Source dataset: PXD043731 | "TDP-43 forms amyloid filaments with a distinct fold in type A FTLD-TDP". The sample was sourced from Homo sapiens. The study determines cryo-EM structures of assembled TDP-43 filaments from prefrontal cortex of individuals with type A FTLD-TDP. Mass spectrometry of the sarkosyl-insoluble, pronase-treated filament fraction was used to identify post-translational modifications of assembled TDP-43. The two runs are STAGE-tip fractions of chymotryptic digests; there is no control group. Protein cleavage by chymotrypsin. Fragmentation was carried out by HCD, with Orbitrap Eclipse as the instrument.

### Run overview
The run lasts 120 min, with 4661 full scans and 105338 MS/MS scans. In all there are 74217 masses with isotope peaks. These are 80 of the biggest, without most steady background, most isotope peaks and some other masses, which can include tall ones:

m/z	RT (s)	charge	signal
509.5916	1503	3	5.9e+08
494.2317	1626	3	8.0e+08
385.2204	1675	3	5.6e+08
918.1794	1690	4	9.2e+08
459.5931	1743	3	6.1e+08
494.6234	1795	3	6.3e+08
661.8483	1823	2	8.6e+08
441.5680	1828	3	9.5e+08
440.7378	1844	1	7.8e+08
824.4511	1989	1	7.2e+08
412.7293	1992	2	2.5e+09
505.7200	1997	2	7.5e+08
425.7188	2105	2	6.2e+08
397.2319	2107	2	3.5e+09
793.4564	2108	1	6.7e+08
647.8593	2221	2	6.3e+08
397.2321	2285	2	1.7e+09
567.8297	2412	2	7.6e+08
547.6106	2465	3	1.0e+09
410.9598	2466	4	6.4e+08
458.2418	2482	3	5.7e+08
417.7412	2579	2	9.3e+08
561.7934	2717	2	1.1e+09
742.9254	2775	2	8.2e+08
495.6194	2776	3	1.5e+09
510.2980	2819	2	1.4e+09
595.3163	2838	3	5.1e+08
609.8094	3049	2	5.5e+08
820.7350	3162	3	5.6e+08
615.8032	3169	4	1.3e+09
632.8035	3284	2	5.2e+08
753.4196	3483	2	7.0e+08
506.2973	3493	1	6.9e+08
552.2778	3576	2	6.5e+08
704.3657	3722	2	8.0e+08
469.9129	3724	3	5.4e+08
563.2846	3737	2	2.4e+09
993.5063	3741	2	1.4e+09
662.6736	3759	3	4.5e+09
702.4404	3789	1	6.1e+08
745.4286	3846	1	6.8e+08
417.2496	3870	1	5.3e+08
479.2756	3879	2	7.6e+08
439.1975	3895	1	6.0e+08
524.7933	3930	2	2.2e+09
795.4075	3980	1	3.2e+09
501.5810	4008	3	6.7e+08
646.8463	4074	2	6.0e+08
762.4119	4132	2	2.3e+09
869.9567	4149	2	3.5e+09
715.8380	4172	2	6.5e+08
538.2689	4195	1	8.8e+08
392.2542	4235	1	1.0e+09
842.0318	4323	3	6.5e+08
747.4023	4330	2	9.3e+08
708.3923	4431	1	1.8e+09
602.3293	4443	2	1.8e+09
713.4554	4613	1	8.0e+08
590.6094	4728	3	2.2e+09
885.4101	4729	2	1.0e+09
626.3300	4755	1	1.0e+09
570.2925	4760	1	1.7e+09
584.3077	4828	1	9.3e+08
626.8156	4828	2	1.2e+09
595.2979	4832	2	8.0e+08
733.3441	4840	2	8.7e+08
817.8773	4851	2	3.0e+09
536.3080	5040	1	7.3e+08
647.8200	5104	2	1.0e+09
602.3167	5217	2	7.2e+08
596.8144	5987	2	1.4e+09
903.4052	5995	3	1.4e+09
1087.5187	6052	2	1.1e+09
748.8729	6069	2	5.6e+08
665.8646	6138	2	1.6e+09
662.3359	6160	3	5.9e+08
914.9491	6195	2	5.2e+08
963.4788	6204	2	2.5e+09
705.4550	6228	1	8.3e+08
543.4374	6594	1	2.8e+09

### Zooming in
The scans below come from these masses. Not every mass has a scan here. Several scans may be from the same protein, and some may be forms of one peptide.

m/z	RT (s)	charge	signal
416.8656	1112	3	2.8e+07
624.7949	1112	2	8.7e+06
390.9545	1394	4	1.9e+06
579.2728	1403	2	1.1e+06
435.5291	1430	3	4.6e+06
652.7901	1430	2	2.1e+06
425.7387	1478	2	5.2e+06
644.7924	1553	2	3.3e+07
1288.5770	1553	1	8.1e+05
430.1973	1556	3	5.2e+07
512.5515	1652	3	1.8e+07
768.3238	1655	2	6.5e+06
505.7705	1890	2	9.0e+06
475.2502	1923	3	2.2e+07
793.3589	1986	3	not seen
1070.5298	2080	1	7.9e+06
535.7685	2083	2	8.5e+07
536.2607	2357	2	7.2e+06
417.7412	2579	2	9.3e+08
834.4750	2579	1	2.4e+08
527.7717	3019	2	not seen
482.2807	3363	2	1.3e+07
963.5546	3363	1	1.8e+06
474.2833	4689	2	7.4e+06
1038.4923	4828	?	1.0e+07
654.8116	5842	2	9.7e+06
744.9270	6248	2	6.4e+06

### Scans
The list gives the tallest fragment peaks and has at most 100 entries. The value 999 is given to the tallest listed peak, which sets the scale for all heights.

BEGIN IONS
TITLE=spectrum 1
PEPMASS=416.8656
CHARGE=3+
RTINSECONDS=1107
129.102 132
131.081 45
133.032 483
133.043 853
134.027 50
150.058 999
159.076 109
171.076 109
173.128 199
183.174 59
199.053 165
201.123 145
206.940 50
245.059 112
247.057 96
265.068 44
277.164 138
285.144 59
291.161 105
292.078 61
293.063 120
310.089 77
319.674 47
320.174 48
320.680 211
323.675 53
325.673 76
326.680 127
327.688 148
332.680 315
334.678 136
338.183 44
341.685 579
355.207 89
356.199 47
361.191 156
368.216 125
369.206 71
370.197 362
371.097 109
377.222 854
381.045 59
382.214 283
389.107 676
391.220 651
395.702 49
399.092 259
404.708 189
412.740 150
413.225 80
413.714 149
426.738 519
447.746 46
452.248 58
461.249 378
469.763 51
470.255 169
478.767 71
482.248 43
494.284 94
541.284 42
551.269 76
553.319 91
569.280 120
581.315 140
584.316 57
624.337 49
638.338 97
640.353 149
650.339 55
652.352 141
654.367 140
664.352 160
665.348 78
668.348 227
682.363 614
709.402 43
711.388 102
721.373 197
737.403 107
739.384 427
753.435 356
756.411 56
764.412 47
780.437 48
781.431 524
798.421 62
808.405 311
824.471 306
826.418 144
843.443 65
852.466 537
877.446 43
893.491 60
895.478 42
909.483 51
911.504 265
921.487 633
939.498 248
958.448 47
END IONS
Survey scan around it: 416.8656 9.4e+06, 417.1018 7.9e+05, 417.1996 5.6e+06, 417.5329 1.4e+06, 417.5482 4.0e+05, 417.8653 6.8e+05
Possible sequences: {"ISHRSTVASC[Carbamidomethyl]M": "secure"}
Annotated peaks:
mz,ion
150.06,y1
310.09,y2
201.12,b2
338.18,b3
494.28,b4
581.32,b5
291.16,b5^2
682.36,b6
341.69,b6^2
781.43,b7
391.22,b7^2
852.47,b8
426.74,b8^2
939.50,b9
470.26,b9^2
292.08,y2-H2O
320.17,b3-H2O
664.35,b6-H2O
332.68,b6-H2O^2
764.41,b7-NH3
382.21,b7-H2O^2
921.49,b9-H2O
461.25,b9-H2O^2
173.13,a2
553.32,a5
654.37,a6
753.44,a7
824.47,a8
911.50,a9
131.08,int. AS-CO
159.08,int. AS
482.25,int. HRST
133.04,C(cam) immonium

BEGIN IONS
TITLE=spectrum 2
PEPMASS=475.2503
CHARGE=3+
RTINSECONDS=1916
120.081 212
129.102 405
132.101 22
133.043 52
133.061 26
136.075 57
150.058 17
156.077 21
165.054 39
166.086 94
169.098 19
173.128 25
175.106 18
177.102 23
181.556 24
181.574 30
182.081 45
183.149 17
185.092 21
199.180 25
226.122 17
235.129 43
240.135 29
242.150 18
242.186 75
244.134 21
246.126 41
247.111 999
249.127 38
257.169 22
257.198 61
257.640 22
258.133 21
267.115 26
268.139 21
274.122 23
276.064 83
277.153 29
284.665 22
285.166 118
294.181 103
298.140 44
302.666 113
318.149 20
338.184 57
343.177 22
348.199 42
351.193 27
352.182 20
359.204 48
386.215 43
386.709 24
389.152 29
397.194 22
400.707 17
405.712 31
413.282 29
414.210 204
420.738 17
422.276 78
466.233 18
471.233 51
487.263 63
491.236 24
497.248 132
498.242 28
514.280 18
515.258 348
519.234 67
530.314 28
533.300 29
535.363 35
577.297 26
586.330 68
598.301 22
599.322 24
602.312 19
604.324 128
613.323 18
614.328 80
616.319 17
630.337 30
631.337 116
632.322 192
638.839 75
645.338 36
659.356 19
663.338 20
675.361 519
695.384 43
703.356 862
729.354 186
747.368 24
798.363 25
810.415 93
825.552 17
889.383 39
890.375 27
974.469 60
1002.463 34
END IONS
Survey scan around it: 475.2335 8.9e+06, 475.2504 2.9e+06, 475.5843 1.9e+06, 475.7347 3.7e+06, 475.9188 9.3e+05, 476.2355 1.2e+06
Possible sequences: {"RQETVDC[Carbamidomethyl]LKKF": "secure"}
Annotated peaks:
mz,ion
166.09,y1
294.18,y2
422.28,y3
535.36,y4
695.38,y5
348.20,y5^2
810.42,y6
405.71,y6^2
285.17,b2
414.21,b3
515.26,b4
258.13,b4^2
614.33,b5
729.35,b6
889.38,b7
1002.46,b8
277.15,y2-NH3
397.19,y6-NH3^2
268.14,b2-NH3
497.25,b4-H2O
249.13,b4-H2O^2
257.17,a2
386.22,a3
487.26,a4
586.33,a5
974.47,a8
389.15,int. DC[Carbamidomethyl]L
530.31,int. C[Carbamidomethyl]LKK
120.08,F immonium
133.04,C(cam) immonium

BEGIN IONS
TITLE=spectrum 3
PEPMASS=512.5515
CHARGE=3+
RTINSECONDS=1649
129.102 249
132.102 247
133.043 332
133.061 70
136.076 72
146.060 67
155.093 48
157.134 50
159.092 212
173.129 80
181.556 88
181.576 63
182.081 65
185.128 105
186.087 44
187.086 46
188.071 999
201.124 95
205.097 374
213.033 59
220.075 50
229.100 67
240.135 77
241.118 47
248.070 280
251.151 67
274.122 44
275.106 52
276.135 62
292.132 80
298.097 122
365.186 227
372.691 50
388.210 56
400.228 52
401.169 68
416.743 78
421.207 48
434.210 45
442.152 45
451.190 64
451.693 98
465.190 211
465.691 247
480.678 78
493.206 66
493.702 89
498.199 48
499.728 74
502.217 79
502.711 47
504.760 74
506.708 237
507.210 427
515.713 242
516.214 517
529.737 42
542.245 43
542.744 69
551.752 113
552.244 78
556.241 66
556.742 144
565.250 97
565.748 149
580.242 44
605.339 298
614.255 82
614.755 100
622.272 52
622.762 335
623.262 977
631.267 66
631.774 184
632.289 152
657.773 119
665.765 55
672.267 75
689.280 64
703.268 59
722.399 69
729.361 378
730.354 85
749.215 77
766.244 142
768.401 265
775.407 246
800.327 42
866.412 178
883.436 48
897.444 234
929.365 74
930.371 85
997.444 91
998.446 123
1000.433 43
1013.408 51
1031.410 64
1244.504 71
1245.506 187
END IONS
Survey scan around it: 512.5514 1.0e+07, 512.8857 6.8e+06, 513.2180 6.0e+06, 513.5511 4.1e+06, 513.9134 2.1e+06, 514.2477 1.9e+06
Possible sequences: {"SC[Carbamidomethyl]MHRQETVDC[Carbamidomethyl]L": "secure"}
Annotated peaks:
mz,ion
132.10,y1
292.13,y2
248.07,b2
672.27,b5
800.33,b6
929.37,b7
465.19,b7^2
515.71,b8^2
565.25,b9^2
1244.50,b10
622.76,b10^2
274.12,y2-H2O
506.71,b8-H2O^2
556.24,b9-H2O^2
556.74,b9-NH3^2
614.26,b10-NH3^2
220.08,a2
133.04,C(cam) immonium
465.69,b7^2 isotope
614.76,b10-NH3^2 isotope
930.37,b7 isotope

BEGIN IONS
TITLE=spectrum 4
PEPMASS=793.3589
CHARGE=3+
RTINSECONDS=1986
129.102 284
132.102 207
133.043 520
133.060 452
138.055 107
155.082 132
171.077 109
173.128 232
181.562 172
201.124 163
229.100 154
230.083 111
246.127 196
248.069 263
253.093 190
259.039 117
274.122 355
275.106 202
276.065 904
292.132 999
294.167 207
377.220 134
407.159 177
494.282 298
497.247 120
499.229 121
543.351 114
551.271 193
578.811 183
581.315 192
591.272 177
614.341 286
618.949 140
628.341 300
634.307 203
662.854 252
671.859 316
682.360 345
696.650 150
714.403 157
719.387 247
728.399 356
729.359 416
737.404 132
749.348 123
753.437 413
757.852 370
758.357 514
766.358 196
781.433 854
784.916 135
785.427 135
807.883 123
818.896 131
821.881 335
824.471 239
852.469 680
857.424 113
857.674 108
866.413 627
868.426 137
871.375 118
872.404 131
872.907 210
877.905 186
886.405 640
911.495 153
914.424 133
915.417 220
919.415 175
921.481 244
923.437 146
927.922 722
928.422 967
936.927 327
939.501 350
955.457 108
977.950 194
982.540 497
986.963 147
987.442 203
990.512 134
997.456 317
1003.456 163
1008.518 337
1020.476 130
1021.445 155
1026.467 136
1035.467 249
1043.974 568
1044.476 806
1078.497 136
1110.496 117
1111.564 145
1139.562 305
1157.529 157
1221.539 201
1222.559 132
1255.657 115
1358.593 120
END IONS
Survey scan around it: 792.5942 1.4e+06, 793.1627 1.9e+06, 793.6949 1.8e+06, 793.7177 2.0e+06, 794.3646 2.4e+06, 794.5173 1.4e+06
Compared with scan 3, this peptide measures about 842.42 Da heavier. Shared peaks include scan 3's y1 and y2. Shifted by that mass, divided by the ion's charge: scan 3's b7^2 to 886.41 (b15^2 here), b8^2 to 936.93 (b16^2 here), b10^2 to 1043.97 (b18^2 here).
Possible sequences: {"ISHRSTVASC[Trioxidation]MHRQETVDC[Carbamidomethyl]L": "probable"}
Annotated peaks:
mz,ion
132.10,y1
292.13,y2
407.16,y3
1020.48,y8
1157.53,y9
201.12,b2
494.28,b4
581.32,b5
682.36,b6
781.43,b7
852.47,b8
939.50,b9
1221.54,b11
1358.59,b12
757.85,b13^2
821.88,b14^2
886.41,b15^2
936.93,b16^2
1043.97,b18^2
274.12,y2-H2O
1003.46,y8-NH3
927.92,b16-H2O^2
977.95,b17-NH3^2
1035.47,b18-NH3^2
173.13,a2
753.44,a7
824.47,a8
551.27,int. HRQE
133.04,C(cam) immonium
758.36,b13^2 isotope
928.42,b16-H2O^2 isotope
1044.48,b18^2 isotope

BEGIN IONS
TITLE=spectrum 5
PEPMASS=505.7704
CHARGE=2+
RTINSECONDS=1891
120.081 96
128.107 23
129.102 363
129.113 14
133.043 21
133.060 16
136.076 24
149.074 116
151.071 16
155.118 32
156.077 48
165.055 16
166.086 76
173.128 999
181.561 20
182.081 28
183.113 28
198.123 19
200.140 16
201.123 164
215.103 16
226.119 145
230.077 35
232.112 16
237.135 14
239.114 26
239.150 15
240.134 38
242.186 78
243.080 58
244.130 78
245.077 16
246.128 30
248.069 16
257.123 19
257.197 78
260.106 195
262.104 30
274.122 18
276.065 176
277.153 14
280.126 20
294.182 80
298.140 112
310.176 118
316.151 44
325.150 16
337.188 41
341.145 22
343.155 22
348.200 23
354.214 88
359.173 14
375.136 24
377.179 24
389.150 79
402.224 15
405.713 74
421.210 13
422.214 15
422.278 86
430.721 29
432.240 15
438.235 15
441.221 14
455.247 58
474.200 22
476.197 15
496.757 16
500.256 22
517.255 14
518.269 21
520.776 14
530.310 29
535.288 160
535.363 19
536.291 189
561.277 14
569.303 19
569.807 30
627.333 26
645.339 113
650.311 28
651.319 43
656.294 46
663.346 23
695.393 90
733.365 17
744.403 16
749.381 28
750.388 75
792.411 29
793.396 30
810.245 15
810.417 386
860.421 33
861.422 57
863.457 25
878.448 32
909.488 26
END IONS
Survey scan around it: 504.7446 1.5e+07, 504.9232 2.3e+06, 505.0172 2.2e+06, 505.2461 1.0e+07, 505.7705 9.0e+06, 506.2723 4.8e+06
Relative to scan 2, this peptide measures about 413.20 Da lighter. Shared peaks include that scan's y1, y2, y3, y4, y5, y5^2, y6 and y6^2. Moved by the same mass: scan 2's b5 to 201.12 (b2 here), b6 to 316.15 (b3 here).
Possible sequences: {"TVDC[Carbamidomethyl]LKKF": "secure"}
Annotated peaks:
mz,ion
166.09,y1
294.18,y2
422.28,y3
535.36,y4
695.39,y5
348.20,y5^2
810.42,y6
405.71,y6^2
909.49,y7
455.25,y7^2
201.12,b2
316.15,b3
277.15,y2-NH3
792.41,y6-H2O
793.40,y6-NH3
183.11,b2-H2O
298.14,b3-H2O
173.13,a2
215.10,int. VD
242.19,int. LK
246.13,int. C[Carbamidomethyl]L-CO
248.07,int. DC[Carbamidomethyl]-CO
257.20,int. KK
274.12,int. C[Carbamidomethyl]L
276.07,int. DC[Carbamidomethyl]
375.14,int. VDC[Carbamidomethyl]
389.15,int. DC[Carbamidomethyl]L
530.31,int. C[Carbamidomethyl]LKK
120.08,F immonium
133.04,C(cam) immonium

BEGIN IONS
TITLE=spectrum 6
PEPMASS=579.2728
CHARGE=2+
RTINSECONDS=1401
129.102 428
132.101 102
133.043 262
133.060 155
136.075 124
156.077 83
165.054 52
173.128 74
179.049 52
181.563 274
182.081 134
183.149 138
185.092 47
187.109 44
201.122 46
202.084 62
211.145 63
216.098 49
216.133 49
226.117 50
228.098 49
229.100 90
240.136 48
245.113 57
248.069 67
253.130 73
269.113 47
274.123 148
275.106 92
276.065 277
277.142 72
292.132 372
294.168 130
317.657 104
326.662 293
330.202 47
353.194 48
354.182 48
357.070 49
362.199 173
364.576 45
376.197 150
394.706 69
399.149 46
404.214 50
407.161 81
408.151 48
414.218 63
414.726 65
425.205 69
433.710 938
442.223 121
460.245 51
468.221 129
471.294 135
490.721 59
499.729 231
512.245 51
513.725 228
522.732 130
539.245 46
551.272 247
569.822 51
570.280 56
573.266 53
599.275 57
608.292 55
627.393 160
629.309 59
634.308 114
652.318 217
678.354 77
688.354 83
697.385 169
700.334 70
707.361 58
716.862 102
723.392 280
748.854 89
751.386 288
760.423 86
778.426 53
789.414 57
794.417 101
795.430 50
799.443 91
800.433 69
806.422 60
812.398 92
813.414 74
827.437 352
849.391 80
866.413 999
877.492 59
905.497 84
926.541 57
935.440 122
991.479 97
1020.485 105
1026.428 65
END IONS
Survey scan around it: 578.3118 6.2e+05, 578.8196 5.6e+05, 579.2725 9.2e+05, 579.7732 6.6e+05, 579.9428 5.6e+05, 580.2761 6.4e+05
Relative to scan 3, the neutral mass is about 378.10 Da lighter. Shared peaks include scan 3's y1 and y2. Moved by the same mass, divided by the ion's charge: that scan's b5 to 294.17 (b2 here), b7 to 551.27 (b4 here), b8^2 to 326.66 (b5^2 here), b9^2 to 376.20 (b6^2 here), b10 to 866.41 (b7 here).
Possible sequences: {"HRQETVDC[Carbamidomethyl]L": "secure"}
Annotated peaks:
mz,ion
132.10,y1
292.13,y2
407.16,y3
1020.49,y8
294.17,b2
551.27,b4
652.32,b5
326.66,b5^2
751.39,b6
376.20,b6^2
866.41,b7
433.71,b7^2
513.73,b8^2
274.12,y2-H2O
277.14,b2-NH3
404.21,b3-H2O
634.31,b5-H2O
317.66,b5-H2O^2
849.39,b7-NH3
723.39,a6
133.04,C(cam) immonium

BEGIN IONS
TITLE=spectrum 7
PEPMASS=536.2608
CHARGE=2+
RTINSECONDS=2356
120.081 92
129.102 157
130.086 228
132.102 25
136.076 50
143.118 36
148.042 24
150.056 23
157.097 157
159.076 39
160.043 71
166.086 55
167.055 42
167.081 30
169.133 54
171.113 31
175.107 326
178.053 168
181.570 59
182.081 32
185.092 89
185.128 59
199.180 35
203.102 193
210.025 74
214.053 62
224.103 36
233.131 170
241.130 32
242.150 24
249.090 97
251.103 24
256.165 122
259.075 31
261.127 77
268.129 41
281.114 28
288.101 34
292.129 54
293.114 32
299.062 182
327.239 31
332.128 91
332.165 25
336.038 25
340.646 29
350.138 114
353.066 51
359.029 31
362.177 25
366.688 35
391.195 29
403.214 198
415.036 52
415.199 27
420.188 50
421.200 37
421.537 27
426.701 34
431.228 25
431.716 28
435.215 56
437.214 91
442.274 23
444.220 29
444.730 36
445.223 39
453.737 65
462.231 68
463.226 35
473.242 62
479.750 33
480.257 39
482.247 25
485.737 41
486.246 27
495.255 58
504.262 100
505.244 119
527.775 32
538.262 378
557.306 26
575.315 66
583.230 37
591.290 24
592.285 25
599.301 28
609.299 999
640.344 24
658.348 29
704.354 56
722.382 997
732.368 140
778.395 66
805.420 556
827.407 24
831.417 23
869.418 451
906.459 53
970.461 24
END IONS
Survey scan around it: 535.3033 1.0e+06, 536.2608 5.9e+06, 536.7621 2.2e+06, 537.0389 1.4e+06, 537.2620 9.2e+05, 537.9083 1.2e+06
Possible sequences: {"TTM[Oxidation]LATRN[Deamidated]F": "secure"}
Annotated peaks:
mz,ion
166.09,y1
281.11,y2
437.21,y3
538.26,y4
609.30,y5
722.38,y6
869.42,y7
435.22,y7^2
970.46,y8
485.74,y8^2
203.10,b2
350.14,b3
463.23,b4
420.19,y3-NH3
591.29,y5-H2O
805.42,y7-CH4SO
403.21,y7-CH4SO^2
426.70,y7-NH3^2
453.74,y8-CH4SO^2
185.09,b2-H2O
332.13,b3-H2O
175.11,a2
504.26,precursor-CH4SO^2
185.13,int. LA
233.13,int. M[Oxidation]L-CO
249.09,int. TM[Oxidation]
261.13,int. M[Oxidation]L
332.17,int. M[Oxidation]LA
362.18,int. TM[Oxidation]L
442.27,int. LATR
444.22,int. ATRN[Deamidated]
120.08,F immonium

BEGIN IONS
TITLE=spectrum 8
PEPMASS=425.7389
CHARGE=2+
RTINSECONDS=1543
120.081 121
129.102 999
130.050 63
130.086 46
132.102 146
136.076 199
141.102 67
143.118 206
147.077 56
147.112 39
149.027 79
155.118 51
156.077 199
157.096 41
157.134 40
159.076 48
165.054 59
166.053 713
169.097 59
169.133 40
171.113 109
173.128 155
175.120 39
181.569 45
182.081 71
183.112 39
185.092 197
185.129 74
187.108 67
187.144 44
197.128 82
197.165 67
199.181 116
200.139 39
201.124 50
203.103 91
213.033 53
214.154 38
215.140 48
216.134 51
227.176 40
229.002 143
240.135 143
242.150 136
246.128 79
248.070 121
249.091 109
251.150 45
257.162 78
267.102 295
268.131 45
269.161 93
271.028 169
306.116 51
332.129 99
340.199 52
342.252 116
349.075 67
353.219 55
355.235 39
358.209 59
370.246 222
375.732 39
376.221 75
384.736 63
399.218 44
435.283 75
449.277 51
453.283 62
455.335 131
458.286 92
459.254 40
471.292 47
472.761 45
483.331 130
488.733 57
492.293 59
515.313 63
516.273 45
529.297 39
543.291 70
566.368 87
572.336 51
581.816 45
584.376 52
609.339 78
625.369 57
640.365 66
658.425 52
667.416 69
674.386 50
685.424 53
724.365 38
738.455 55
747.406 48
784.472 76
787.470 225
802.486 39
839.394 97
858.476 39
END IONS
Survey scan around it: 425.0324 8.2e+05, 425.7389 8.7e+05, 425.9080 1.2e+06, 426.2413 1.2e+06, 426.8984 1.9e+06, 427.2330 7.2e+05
Possible sequences: {"KGAILTTM[Oxidation]": "secure"}
Annotated peaks:
mz,ion
166.05,y1
267.10,y2
257.16,b3
370.25,b4
483.33,b5
584.38,b6
685.42,b7
203.10,y2-CH4SO
249.09,y2-H2O
169.10,b2-NH3
240.14,b3-NH3
353.22,b4-NH3
566.37,b6-H2O
667.42,b7-H2O
342.25,a4
455.34,a5
242.15,int. GAI
355.24,int. GAIL

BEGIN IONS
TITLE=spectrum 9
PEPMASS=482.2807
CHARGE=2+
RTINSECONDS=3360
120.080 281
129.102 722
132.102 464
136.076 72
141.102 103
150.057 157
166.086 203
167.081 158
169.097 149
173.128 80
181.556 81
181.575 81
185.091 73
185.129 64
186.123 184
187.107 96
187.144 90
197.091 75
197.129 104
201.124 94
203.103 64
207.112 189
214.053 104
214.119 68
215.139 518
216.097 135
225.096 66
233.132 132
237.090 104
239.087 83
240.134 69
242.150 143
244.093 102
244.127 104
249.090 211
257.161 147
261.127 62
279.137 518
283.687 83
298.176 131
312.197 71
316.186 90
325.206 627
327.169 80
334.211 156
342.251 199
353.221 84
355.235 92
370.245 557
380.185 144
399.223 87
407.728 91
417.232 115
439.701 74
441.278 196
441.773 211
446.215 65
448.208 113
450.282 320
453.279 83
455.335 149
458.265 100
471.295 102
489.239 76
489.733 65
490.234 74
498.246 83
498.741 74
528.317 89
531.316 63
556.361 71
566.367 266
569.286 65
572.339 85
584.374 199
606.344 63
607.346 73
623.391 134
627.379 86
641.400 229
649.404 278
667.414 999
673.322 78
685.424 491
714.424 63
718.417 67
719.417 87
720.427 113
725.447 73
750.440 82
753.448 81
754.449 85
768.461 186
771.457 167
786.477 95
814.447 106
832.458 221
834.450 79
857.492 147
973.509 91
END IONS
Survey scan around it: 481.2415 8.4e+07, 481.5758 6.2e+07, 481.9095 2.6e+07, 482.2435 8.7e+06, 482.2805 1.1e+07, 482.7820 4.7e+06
Compared with scan 8, the neutral mass is about 113.08 Da heavier. Shared peaks include that scan's b3, b4, b6 and b7. Moved by the same mass: scan 8's y1 to 279.14 (y2 here), y2 to 380.19 (y3 here).
Possible sequences: {"KGAILTTM[Oxidation]L": "secure"}
Annotated peaks:
mz,ion
132.10,y1
279.14,y2
380.19,y3
186.12,b2
257.16,b3
370.25,b4
584.37,b6
685.42,b7
832.46,b8
215.14,y2-CH4SO
261.13,y2-H2O
316.19,y3-CH4SO
417.23,y4-CH4SO
771.46,y8-CH4SO
169.10,b2-NH3
240.13,b3-NH3
353.22,b4-NH3
566.37,b6-H2O
283.69,b6-H2O^2
667.41,b7-H2O
334.21,b7-H2O^2
768.46,b8-CH4SO
814.45,b8-H2O
407.73,b8-H2O^2
342.25,a4
450.28,precursor-CH4SO^2
242.15,int. GAI
355.24,int. GAIL

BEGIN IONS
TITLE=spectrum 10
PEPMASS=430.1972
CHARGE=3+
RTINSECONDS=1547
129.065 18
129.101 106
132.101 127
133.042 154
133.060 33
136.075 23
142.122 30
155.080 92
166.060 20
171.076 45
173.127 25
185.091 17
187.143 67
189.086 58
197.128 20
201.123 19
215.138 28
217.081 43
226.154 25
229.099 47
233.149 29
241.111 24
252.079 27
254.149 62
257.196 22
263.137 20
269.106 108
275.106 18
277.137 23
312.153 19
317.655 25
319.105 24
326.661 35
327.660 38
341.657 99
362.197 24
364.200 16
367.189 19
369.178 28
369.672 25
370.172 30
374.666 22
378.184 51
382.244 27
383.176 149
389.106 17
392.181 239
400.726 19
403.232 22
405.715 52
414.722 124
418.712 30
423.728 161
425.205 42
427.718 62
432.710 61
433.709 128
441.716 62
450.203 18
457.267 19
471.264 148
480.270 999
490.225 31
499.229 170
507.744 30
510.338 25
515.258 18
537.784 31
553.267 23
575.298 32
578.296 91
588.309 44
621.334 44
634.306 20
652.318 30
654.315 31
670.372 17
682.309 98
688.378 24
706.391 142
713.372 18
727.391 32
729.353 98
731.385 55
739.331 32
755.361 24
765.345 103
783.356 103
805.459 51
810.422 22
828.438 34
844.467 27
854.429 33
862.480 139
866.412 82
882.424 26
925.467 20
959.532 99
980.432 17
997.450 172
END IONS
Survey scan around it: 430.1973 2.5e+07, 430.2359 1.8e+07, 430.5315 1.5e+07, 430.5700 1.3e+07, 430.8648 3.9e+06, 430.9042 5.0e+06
Compared with scan 6, the neutral mass is about 131.04 Da heavier. Shared peaks include scan 6's y1. Shifted by that mass, divided by the ion's charge: that scan's b2 to 425.21 (b3 here), b4 to 682.31 (b5 here), b5 to 783.36 (b6 here), b5^2 to 392.18 (b6^2 here), b6 to 882.42 (b7 here).
Possible sequences: {"MHRQETVDC[Carbamidomethyl]L": "secure"}
Annotated peaks:
mz,ion
132.10,y1
269.11,b2
425.21,b3
553.27,b4
277.14,b4^2
682.31,b5
341.66,b5^2
783.36,b6
392.18,b6^2
882.42,b7
441.72,b7^2
997.45,b8
499.23,b8^2
765.35,b6-H2O
383.18,b6-H2O^2
432.71,b7-H2O^2
980.43,b8-NH3
490.23,b8-H2O^2
241.11,a2
654.32,a5
755.36,a6
854.43,a7
515.26,int. RQET
133.04,C(cam) immonium

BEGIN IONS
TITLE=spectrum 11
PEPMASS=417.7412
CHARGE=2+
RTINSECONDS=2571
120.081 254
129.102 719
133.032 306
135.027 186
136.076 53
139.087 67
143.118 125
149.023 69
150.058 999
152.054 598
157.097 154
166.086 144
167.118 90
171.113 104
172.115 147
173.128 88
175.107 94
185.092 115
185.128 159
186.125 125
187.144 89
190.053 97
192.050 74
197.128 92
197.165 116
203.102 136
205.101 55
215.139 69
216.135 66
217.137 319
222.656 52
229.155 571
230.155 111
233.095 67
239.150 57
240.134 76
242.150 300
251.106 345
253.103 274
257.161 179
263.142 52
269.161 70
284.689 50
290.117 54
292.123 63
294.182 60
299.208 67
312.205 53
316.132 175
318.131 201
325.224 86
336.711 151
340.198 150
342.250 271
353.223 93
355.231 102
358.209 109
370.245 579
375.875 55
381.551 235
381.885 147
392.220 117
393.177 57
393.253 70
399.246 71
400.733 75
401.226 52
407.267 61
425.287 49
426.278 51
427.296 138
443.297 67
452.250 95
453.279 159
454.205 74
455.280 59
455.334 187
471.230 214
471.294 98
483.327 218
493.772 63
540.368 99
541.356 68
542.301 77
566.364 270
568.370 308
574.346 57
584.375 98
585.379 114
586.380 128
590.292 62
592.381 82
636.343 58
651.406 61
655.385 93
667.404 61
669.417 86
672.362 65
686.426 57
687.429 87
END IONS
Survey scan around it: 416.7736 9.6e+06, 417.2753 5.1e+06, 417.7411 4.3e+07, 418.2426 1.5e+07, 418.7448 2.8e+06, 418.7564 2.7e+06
Against scan 8, the neutral mass is about 16.00 Da lighter. Shared peaks include scan 8's b3, b4, b5 and b6. Moved by the same mass: scan 8's y1 to 150.06, y2 to 251.11.
Possible sequences: {"KGAILTTM": "secure"}
Annotated peaks:
mz,ion
150.06,y1
251.11,y2
186.13,b2
257.16,b3
370.25,b4
483.33,b5
584.38,b6
233.10,y2-H2O
239.15,b3-H2O
240.13,b3-NH3
566.36,b6-H2O
342.25,a4
455.33,a5
242.15,int. GAI
355.23,int. GAIL

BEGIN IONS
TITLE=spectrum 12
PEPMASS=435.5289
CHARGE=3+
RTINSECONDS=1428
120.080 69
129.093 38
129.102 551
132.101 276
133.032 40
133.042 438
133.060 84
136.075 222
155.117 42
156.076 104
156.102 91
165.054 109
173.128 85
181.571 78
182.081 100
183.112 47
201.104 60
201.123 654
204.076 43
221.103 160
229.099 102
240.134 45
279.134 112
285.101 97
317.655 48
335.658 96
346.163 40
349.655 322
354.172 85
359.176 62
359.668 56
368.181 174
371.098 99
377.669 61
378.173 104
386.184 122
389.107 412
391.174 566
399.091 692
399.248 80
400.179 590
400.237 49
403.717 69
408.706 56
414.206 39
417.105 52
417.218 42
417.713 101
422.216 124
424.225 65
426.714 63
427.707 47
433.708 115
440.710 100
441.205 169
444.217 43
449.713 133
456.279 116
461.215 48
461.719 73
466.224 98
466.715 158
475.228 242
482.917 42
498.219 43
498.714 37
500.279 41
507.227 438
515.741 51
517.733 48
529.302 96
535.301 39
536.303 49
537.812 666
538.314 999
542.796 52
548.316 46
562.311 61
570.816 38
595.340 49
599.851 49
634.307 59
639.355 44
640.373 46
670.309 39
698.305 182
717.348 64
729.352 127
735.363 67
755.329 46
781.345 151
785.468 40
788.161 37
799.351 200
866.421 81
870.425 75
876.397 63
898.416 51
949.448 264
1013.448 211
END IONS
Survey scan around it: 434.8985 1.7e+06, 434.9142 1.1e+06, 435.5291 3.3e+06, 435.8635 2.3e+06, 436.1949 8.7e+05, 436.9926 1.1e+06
Relative to scan 10, the neutral mass is about 16.00 Da heavier. Shared peaks include scan 10's y1. Moved by the same mass, divided by the ion's charge: that scan's b2 to 285.10, b3 to 441.21, b5 to 698.31, b5^2 to 349.66, b6 to 799.35.
Possible sequences: {"M[Oxidation]HRQETVDC[Carbamidomethyl]L": "secure"}
Annotated peaks:
mz,ion
132.10,y1
285.10,b2
441.21,b3
221.10,b3^2
698.31,b5
349.66,b5^2
799.35,b6
400.18,b6^2
898.42,b7
449.71,b7^2
1013.45,b8
507.23,b8^2
634.31,b5-CH4SO
781.35,b6-H2O
391.17,b6-H2O^2
440.71,b7-H2O^2
949.45,b8-CH4SO
498.22,b8-H2O^2
498.71,b8-NH3^2
670.31,a5
870.43,a7
414.21,int. RQE
133.04,C(cam) immonium

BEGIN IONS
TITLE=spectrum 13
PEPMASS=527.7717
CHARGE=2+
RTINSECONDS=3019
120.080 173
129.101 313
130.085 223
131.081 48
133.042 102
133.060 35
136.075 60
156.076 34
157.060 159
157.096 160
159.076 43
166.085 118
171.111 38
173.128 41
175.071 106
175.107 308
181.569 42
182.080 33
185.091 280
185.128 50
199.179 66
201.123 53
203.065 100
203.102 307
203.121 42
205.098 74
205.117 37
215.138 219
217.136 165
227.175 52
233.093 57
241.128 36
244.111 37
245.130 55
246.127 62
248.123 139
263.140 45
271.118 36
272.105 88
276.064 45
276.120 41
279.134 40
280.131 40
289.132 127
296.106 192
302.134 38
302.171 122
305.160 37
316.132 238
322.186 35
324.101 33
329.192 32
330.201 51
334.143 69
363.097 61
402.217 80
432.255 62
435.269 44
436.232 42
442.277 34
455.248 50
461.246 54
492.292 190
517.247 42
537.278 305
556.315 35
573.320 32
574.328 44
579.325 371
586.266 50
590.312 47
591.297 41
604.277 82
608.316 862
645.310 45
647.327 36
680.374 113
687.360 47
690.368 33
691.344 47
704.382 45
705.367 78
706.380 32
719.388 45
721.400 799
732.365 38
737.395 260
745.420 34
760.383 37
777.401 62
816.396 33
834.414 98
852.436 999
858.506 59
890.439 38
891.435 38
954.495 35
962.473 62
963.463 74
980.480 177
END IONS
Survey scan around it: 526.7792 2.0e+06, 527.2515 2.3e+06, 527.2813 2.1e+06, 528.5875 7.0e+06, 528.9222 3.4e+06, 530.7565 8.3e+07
Compared with scan 7, this peptide measures about 16.98 Da lighter. The peaks in common include that scan's b2 and y1. Moved by the same mass: that scan's y7 to 852.44.
Possible sequences: {"TTMLATRNF": "secure"}
Annotated peaks:
mz,ion
166.09,y1
280.13,y2
436.23,y3
537.28,y4
608.32,y5
721.40,y6
852.44,y7
203.10,b2
334.14,b3
590.31,y5-H2O
591.30,y5-NH3
704.38,y6-NH3
185.09,b2-H2O
316.13,b3-H2O
175.11,a2
185.13,int. LA
217.14,int. ML-CO
233.09,int. TM
245.13,int. ML
329.19,int. ATR
442.28,int. LATR
120.08,F immonium

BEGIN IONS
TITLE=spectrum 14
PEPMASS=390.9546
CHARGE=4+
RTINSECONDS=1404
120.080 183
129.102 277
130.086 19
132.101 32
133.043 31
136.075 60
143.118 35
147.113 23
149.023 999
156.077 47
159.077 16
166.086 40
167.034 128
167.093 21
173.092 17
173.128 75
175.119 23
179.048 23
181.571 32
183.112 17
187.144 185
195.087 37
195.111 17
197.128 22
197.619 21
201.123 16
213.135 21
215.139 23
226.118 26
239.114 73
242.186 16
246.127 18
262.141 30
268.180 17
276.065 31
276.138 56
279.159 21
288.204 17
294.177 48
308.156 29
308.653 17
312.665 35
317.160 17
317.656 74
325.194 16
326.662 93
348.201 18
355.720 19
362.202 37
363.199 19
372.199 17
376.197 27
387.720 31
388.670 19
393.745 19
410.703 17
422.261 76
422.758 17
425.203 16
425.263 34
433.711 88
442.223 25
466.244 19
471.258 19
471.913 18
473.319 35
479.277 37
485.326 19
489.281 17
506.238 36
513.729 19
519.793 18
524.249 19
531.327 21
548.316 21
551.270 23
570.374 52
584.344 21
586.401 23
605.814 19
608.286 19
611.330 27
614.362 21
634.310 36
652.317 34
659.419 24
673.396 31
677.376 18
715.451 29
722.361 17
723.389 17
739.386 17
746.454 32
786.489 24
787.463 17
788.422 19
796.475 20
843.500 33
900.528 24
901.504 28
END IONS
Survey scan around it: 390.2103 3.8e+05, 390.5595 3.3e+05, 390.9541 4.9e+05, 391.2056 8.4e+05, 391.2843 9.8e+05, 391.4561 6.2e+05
Compared with scan 2, the neutral mass is about 137.06 Da heavier. Recurring here: scan 2's y1, y2 and y5^2. Shifted by that mass, divided by the ion's charge: that scan's b3 to 551.27 (b4 here), b4 to 652.32 (b5 here), b4^2 to 326.66 (b5^2 here).
Possible sequences: {"HRQETVDC[Carbamidomethyl]LKKF": "secure"}
Annotated peaks:
mz,ion
166.09,y1
294.18,y2
268.18,y4^2
348.20,y5^2
551.27,b4
276.14,b4^2
652.32,b5
326.66,b5^2
376.20,b6^2
433.71,b7^2
513.73,b8^2
634.31,b10^2
317.66,b5-H2O^2
425.20,b7-NH3^2
120.08,F immonium
133.04,C(cam) immonium

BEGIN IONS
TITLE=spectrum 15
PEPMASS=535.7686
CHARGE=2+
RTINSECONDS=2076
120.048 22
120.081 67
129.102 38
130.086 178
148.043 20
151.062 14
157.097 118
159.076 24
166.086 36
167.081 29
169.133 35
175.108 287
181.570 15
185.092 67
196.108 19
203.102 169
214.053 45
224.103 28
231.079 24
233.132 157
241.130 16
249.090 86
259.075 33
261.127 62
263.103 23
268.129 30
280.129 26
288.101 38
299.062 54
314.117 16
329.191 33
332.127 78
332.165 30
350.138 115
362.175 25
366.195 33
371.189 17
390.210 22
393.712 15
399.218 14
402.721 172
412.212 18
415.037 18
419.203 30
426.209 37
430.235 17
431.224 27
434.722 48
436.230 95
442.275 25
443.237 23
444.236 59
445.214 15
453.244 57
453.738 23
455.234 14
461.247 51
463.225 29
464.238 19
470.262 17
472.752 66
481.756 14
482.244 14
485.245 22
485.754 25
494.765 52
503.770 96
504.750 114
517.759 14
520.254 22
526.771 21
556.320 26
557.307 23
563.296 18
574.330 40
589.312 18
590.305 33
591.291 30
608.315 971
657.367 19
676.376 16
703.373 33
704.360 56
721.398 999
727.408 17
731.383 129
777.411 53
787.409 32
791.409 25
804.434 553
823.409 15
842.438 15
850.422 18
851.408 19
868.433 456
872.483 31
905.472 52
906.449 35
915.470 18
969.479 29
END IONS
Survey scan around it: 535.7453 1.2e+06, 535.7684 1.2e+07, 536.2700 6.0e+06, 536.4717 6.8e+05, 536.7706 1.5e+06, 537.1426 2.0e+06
Against scan 7, the neutral mass is about 0.98 Da lighter. The peaks in common include scan 7's b2, b3, b4 and y1. Shifted by that mass: scan 7's y2 to 280.13, y3 to 436.23, y5 to 608.32, y6 to 721.40, y7 to 868.43.
Possible sequences: {"TTM[Oxidation]LATRNF": "secure"}
Annotated peaks:
mz,ion
166.09,y1
280.13,y2
436.23,y3
608.32,y5
721.40,y6
868.43,y7
434.72,y7^2
969.48,y8
485.25,y8^2
203.10,b2
350.14,b3
463.23,b4
791.41,b7
263.10,y2-NH3
419.20,y3-NH3
520.25,y4-NH3
590.31,y5-H2O
591.29,y5-NH3
804.43,y7-CH4SO
850.42,y7-H2O
851.41,y7-NH3
402.72,y7-CH4SO^2
426.21,y7-NH3^2
453.24,y8-CH4SO^2
185.09,b2-H2O
332.13,b3-H2O
445.21,b4-H2O
470.26,b5-CH4SO
727.41,b7-CH4SO
175.11,a2
503.77,precursor-CH4SO^2
231.08,int. TM[Oxidation]-H2O
233.13,int. M[Oxidation]L-CO
249.09,int. TM[Oxidation]
261.13,int. M[Oxidation]L
329.19,int. ATR
332.17,int. M[Oxidation]LA
362.18,int. TM[Oxidation]L
442.28,int. LATR
443.24,int. ATRN
120.08,F immonium

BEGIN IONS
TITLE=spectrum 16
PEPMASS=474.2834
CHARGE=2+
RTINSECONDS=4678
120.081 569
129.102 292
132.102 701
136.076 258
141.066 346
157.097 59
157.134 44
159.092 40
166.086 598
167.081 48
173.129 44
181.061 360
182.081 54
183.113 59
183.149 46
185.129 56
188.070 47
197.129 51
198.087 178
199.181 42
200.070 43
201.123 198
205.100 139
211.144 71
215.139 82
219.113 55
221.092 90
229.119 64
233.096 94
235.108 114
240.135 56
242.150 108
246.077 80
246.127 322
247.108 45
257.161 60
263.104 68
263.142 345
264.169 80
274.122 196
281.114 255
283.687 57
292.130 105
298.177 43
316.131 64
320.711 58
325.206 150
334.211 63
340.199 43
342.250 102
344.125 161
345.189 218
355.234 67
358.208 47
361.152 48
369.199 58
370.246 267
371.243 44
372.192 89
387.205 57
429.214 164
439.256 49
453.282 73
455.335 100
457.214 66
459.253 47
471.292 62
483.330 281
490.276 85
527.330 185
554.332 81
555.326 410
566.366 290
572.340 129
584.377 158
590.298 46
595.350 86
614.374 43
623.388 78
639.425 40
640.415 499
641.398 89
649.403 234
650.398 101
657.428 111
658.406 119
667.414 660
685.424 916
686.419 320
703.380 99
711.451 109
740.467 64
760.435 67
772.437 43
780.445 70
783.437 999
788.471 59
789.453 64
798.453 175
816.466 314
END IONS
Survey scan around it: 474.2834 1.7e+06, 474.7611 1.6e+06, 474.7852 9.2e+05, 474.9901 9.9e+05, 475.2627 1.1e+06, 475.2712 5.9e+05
Against scan 9, the neutral mass is about 15.99 Da lighter. The peaks in common include scan 9's b3, b4, b6, b7 and y1. Shifted by that mass: that scan's b8 to 816.47, y2 to 263.14.
Possible sequences: {"KGAILTTML": "secure"}
Annotated peaks:
mz,ion
132.10,y1
263.14,y2
257.16,b3
370.25,b4
483.33,b5
584.38,b6
685.42,b7
816.47,b8
240.14,b3-NH3
566.37,b6-H2O
283.69,b6-H2O^2
667.41,b7-H2O
334.21,b7-H2O^2
798.45,b8-H2O
342.25,a4
455.34,a5
657.43,a7
788.47,a8
242.15,int. GAI
355.23,int. GAIL

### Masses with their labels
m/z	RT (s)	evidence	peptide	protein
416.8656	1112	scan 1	ISHRSTVASC[Carbamidomethyl]M	CAMK2A
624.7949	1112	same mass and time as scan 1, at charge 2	ISHRSTVASC[Carbamidomethyl]M	CAMK2A
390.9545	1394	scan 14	HRQETVDC[Carbamidomethyl]LKKF	CAMK2A (or a close relative)
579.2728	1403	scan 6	HRQETVDC[Carbamidomethyl]L	CAMK2A (or a close relative)
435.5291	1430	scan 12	M[Oxidation]HRQETVDC[Carbamidomethyl]L	CAMK2A (or a close relative)
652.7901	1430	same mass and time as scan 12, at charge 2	M[Oxidation]HRQETVDC[Carbamidomethyl]L	CAMK2A (or a close relative)
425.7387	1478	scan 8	KGAILTTM[Oxidation]	CAMK2A (or a close relative)
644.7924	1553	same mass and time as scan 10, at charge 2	MHRQETVDC[Carbamidomethyl]L	CAMK2A (or a close relative)
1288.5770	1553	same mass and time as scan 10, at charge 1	MHRQETVDC[Carbamidomethyl]L	CAMK2A (or a close relative)
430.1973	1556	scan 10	MHRQETVDC[Carbamidomethyl]L	CAMK2A (or a close relative)
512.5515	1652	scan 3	SC[Carbamidomethyl]MHRQETVDC[Carbamidomethyl]L	CAMK2A
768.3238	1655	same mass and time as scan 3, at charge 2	SC[Carbamidomethyl]MHRQETVDC[Carbamidomethyl]L	CAMK2A
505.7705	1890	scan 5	TVDC[Carbamidomethyl]LKKF	CAMK2A (or a close relative)
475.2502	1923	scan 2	RQETVDC[Carbamidomethyl]LKKF	CAMK2A (or a close relative)
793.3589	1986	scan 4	ISHRSTVASC[Trioxidation]MHRQETVDC[Carbamidomethyl]L	CAMK2A
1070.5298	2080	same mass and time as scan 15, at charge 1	TTM[Oxidation]LATRNF	CAMK2A (or a close relative)
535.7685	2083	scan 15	TTM[Oxidation]LATRNF	CAMK2A (or a close relative)
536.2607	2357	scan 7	TTM[Oxidation]LATRN[Deamidated]F	CAMK2A (or a close relative)
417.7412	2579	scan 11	KGAILTTM	CAMK2A (or a close relative)
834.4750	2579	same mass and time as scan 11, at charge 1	KGAILTTM	CAMK2A (or a close relative)
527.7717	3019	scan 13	TTMLATRNF	CAMK2A (or a close relative)
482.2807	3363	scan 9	KGAILTTM[Oxidation]L	CAMK2A (or a close relative)
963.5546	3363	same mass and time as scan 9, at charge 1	KGAILTTM[Oxidation]L	CAMK2A (or a close relative)
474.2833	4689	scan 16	KGAILTTML	CAMK2A (or a close relative)
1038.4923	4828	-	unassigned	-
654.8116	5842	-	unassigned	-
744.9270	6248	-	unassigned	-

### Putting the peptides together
- Scans 1, 2, 3, 4, 5, 6, 7, 8, 9, 10, 11, 12, 13, 14, 15 and 16: 11 peptides of Calcium/calmodulin-dependent protein kinase type II subunit alpha (CAMK2A, Q9UQM7). These scans cover residues 271-293 and 300-313 of its 478 residues. 8 of the peptides could also come from a close relative.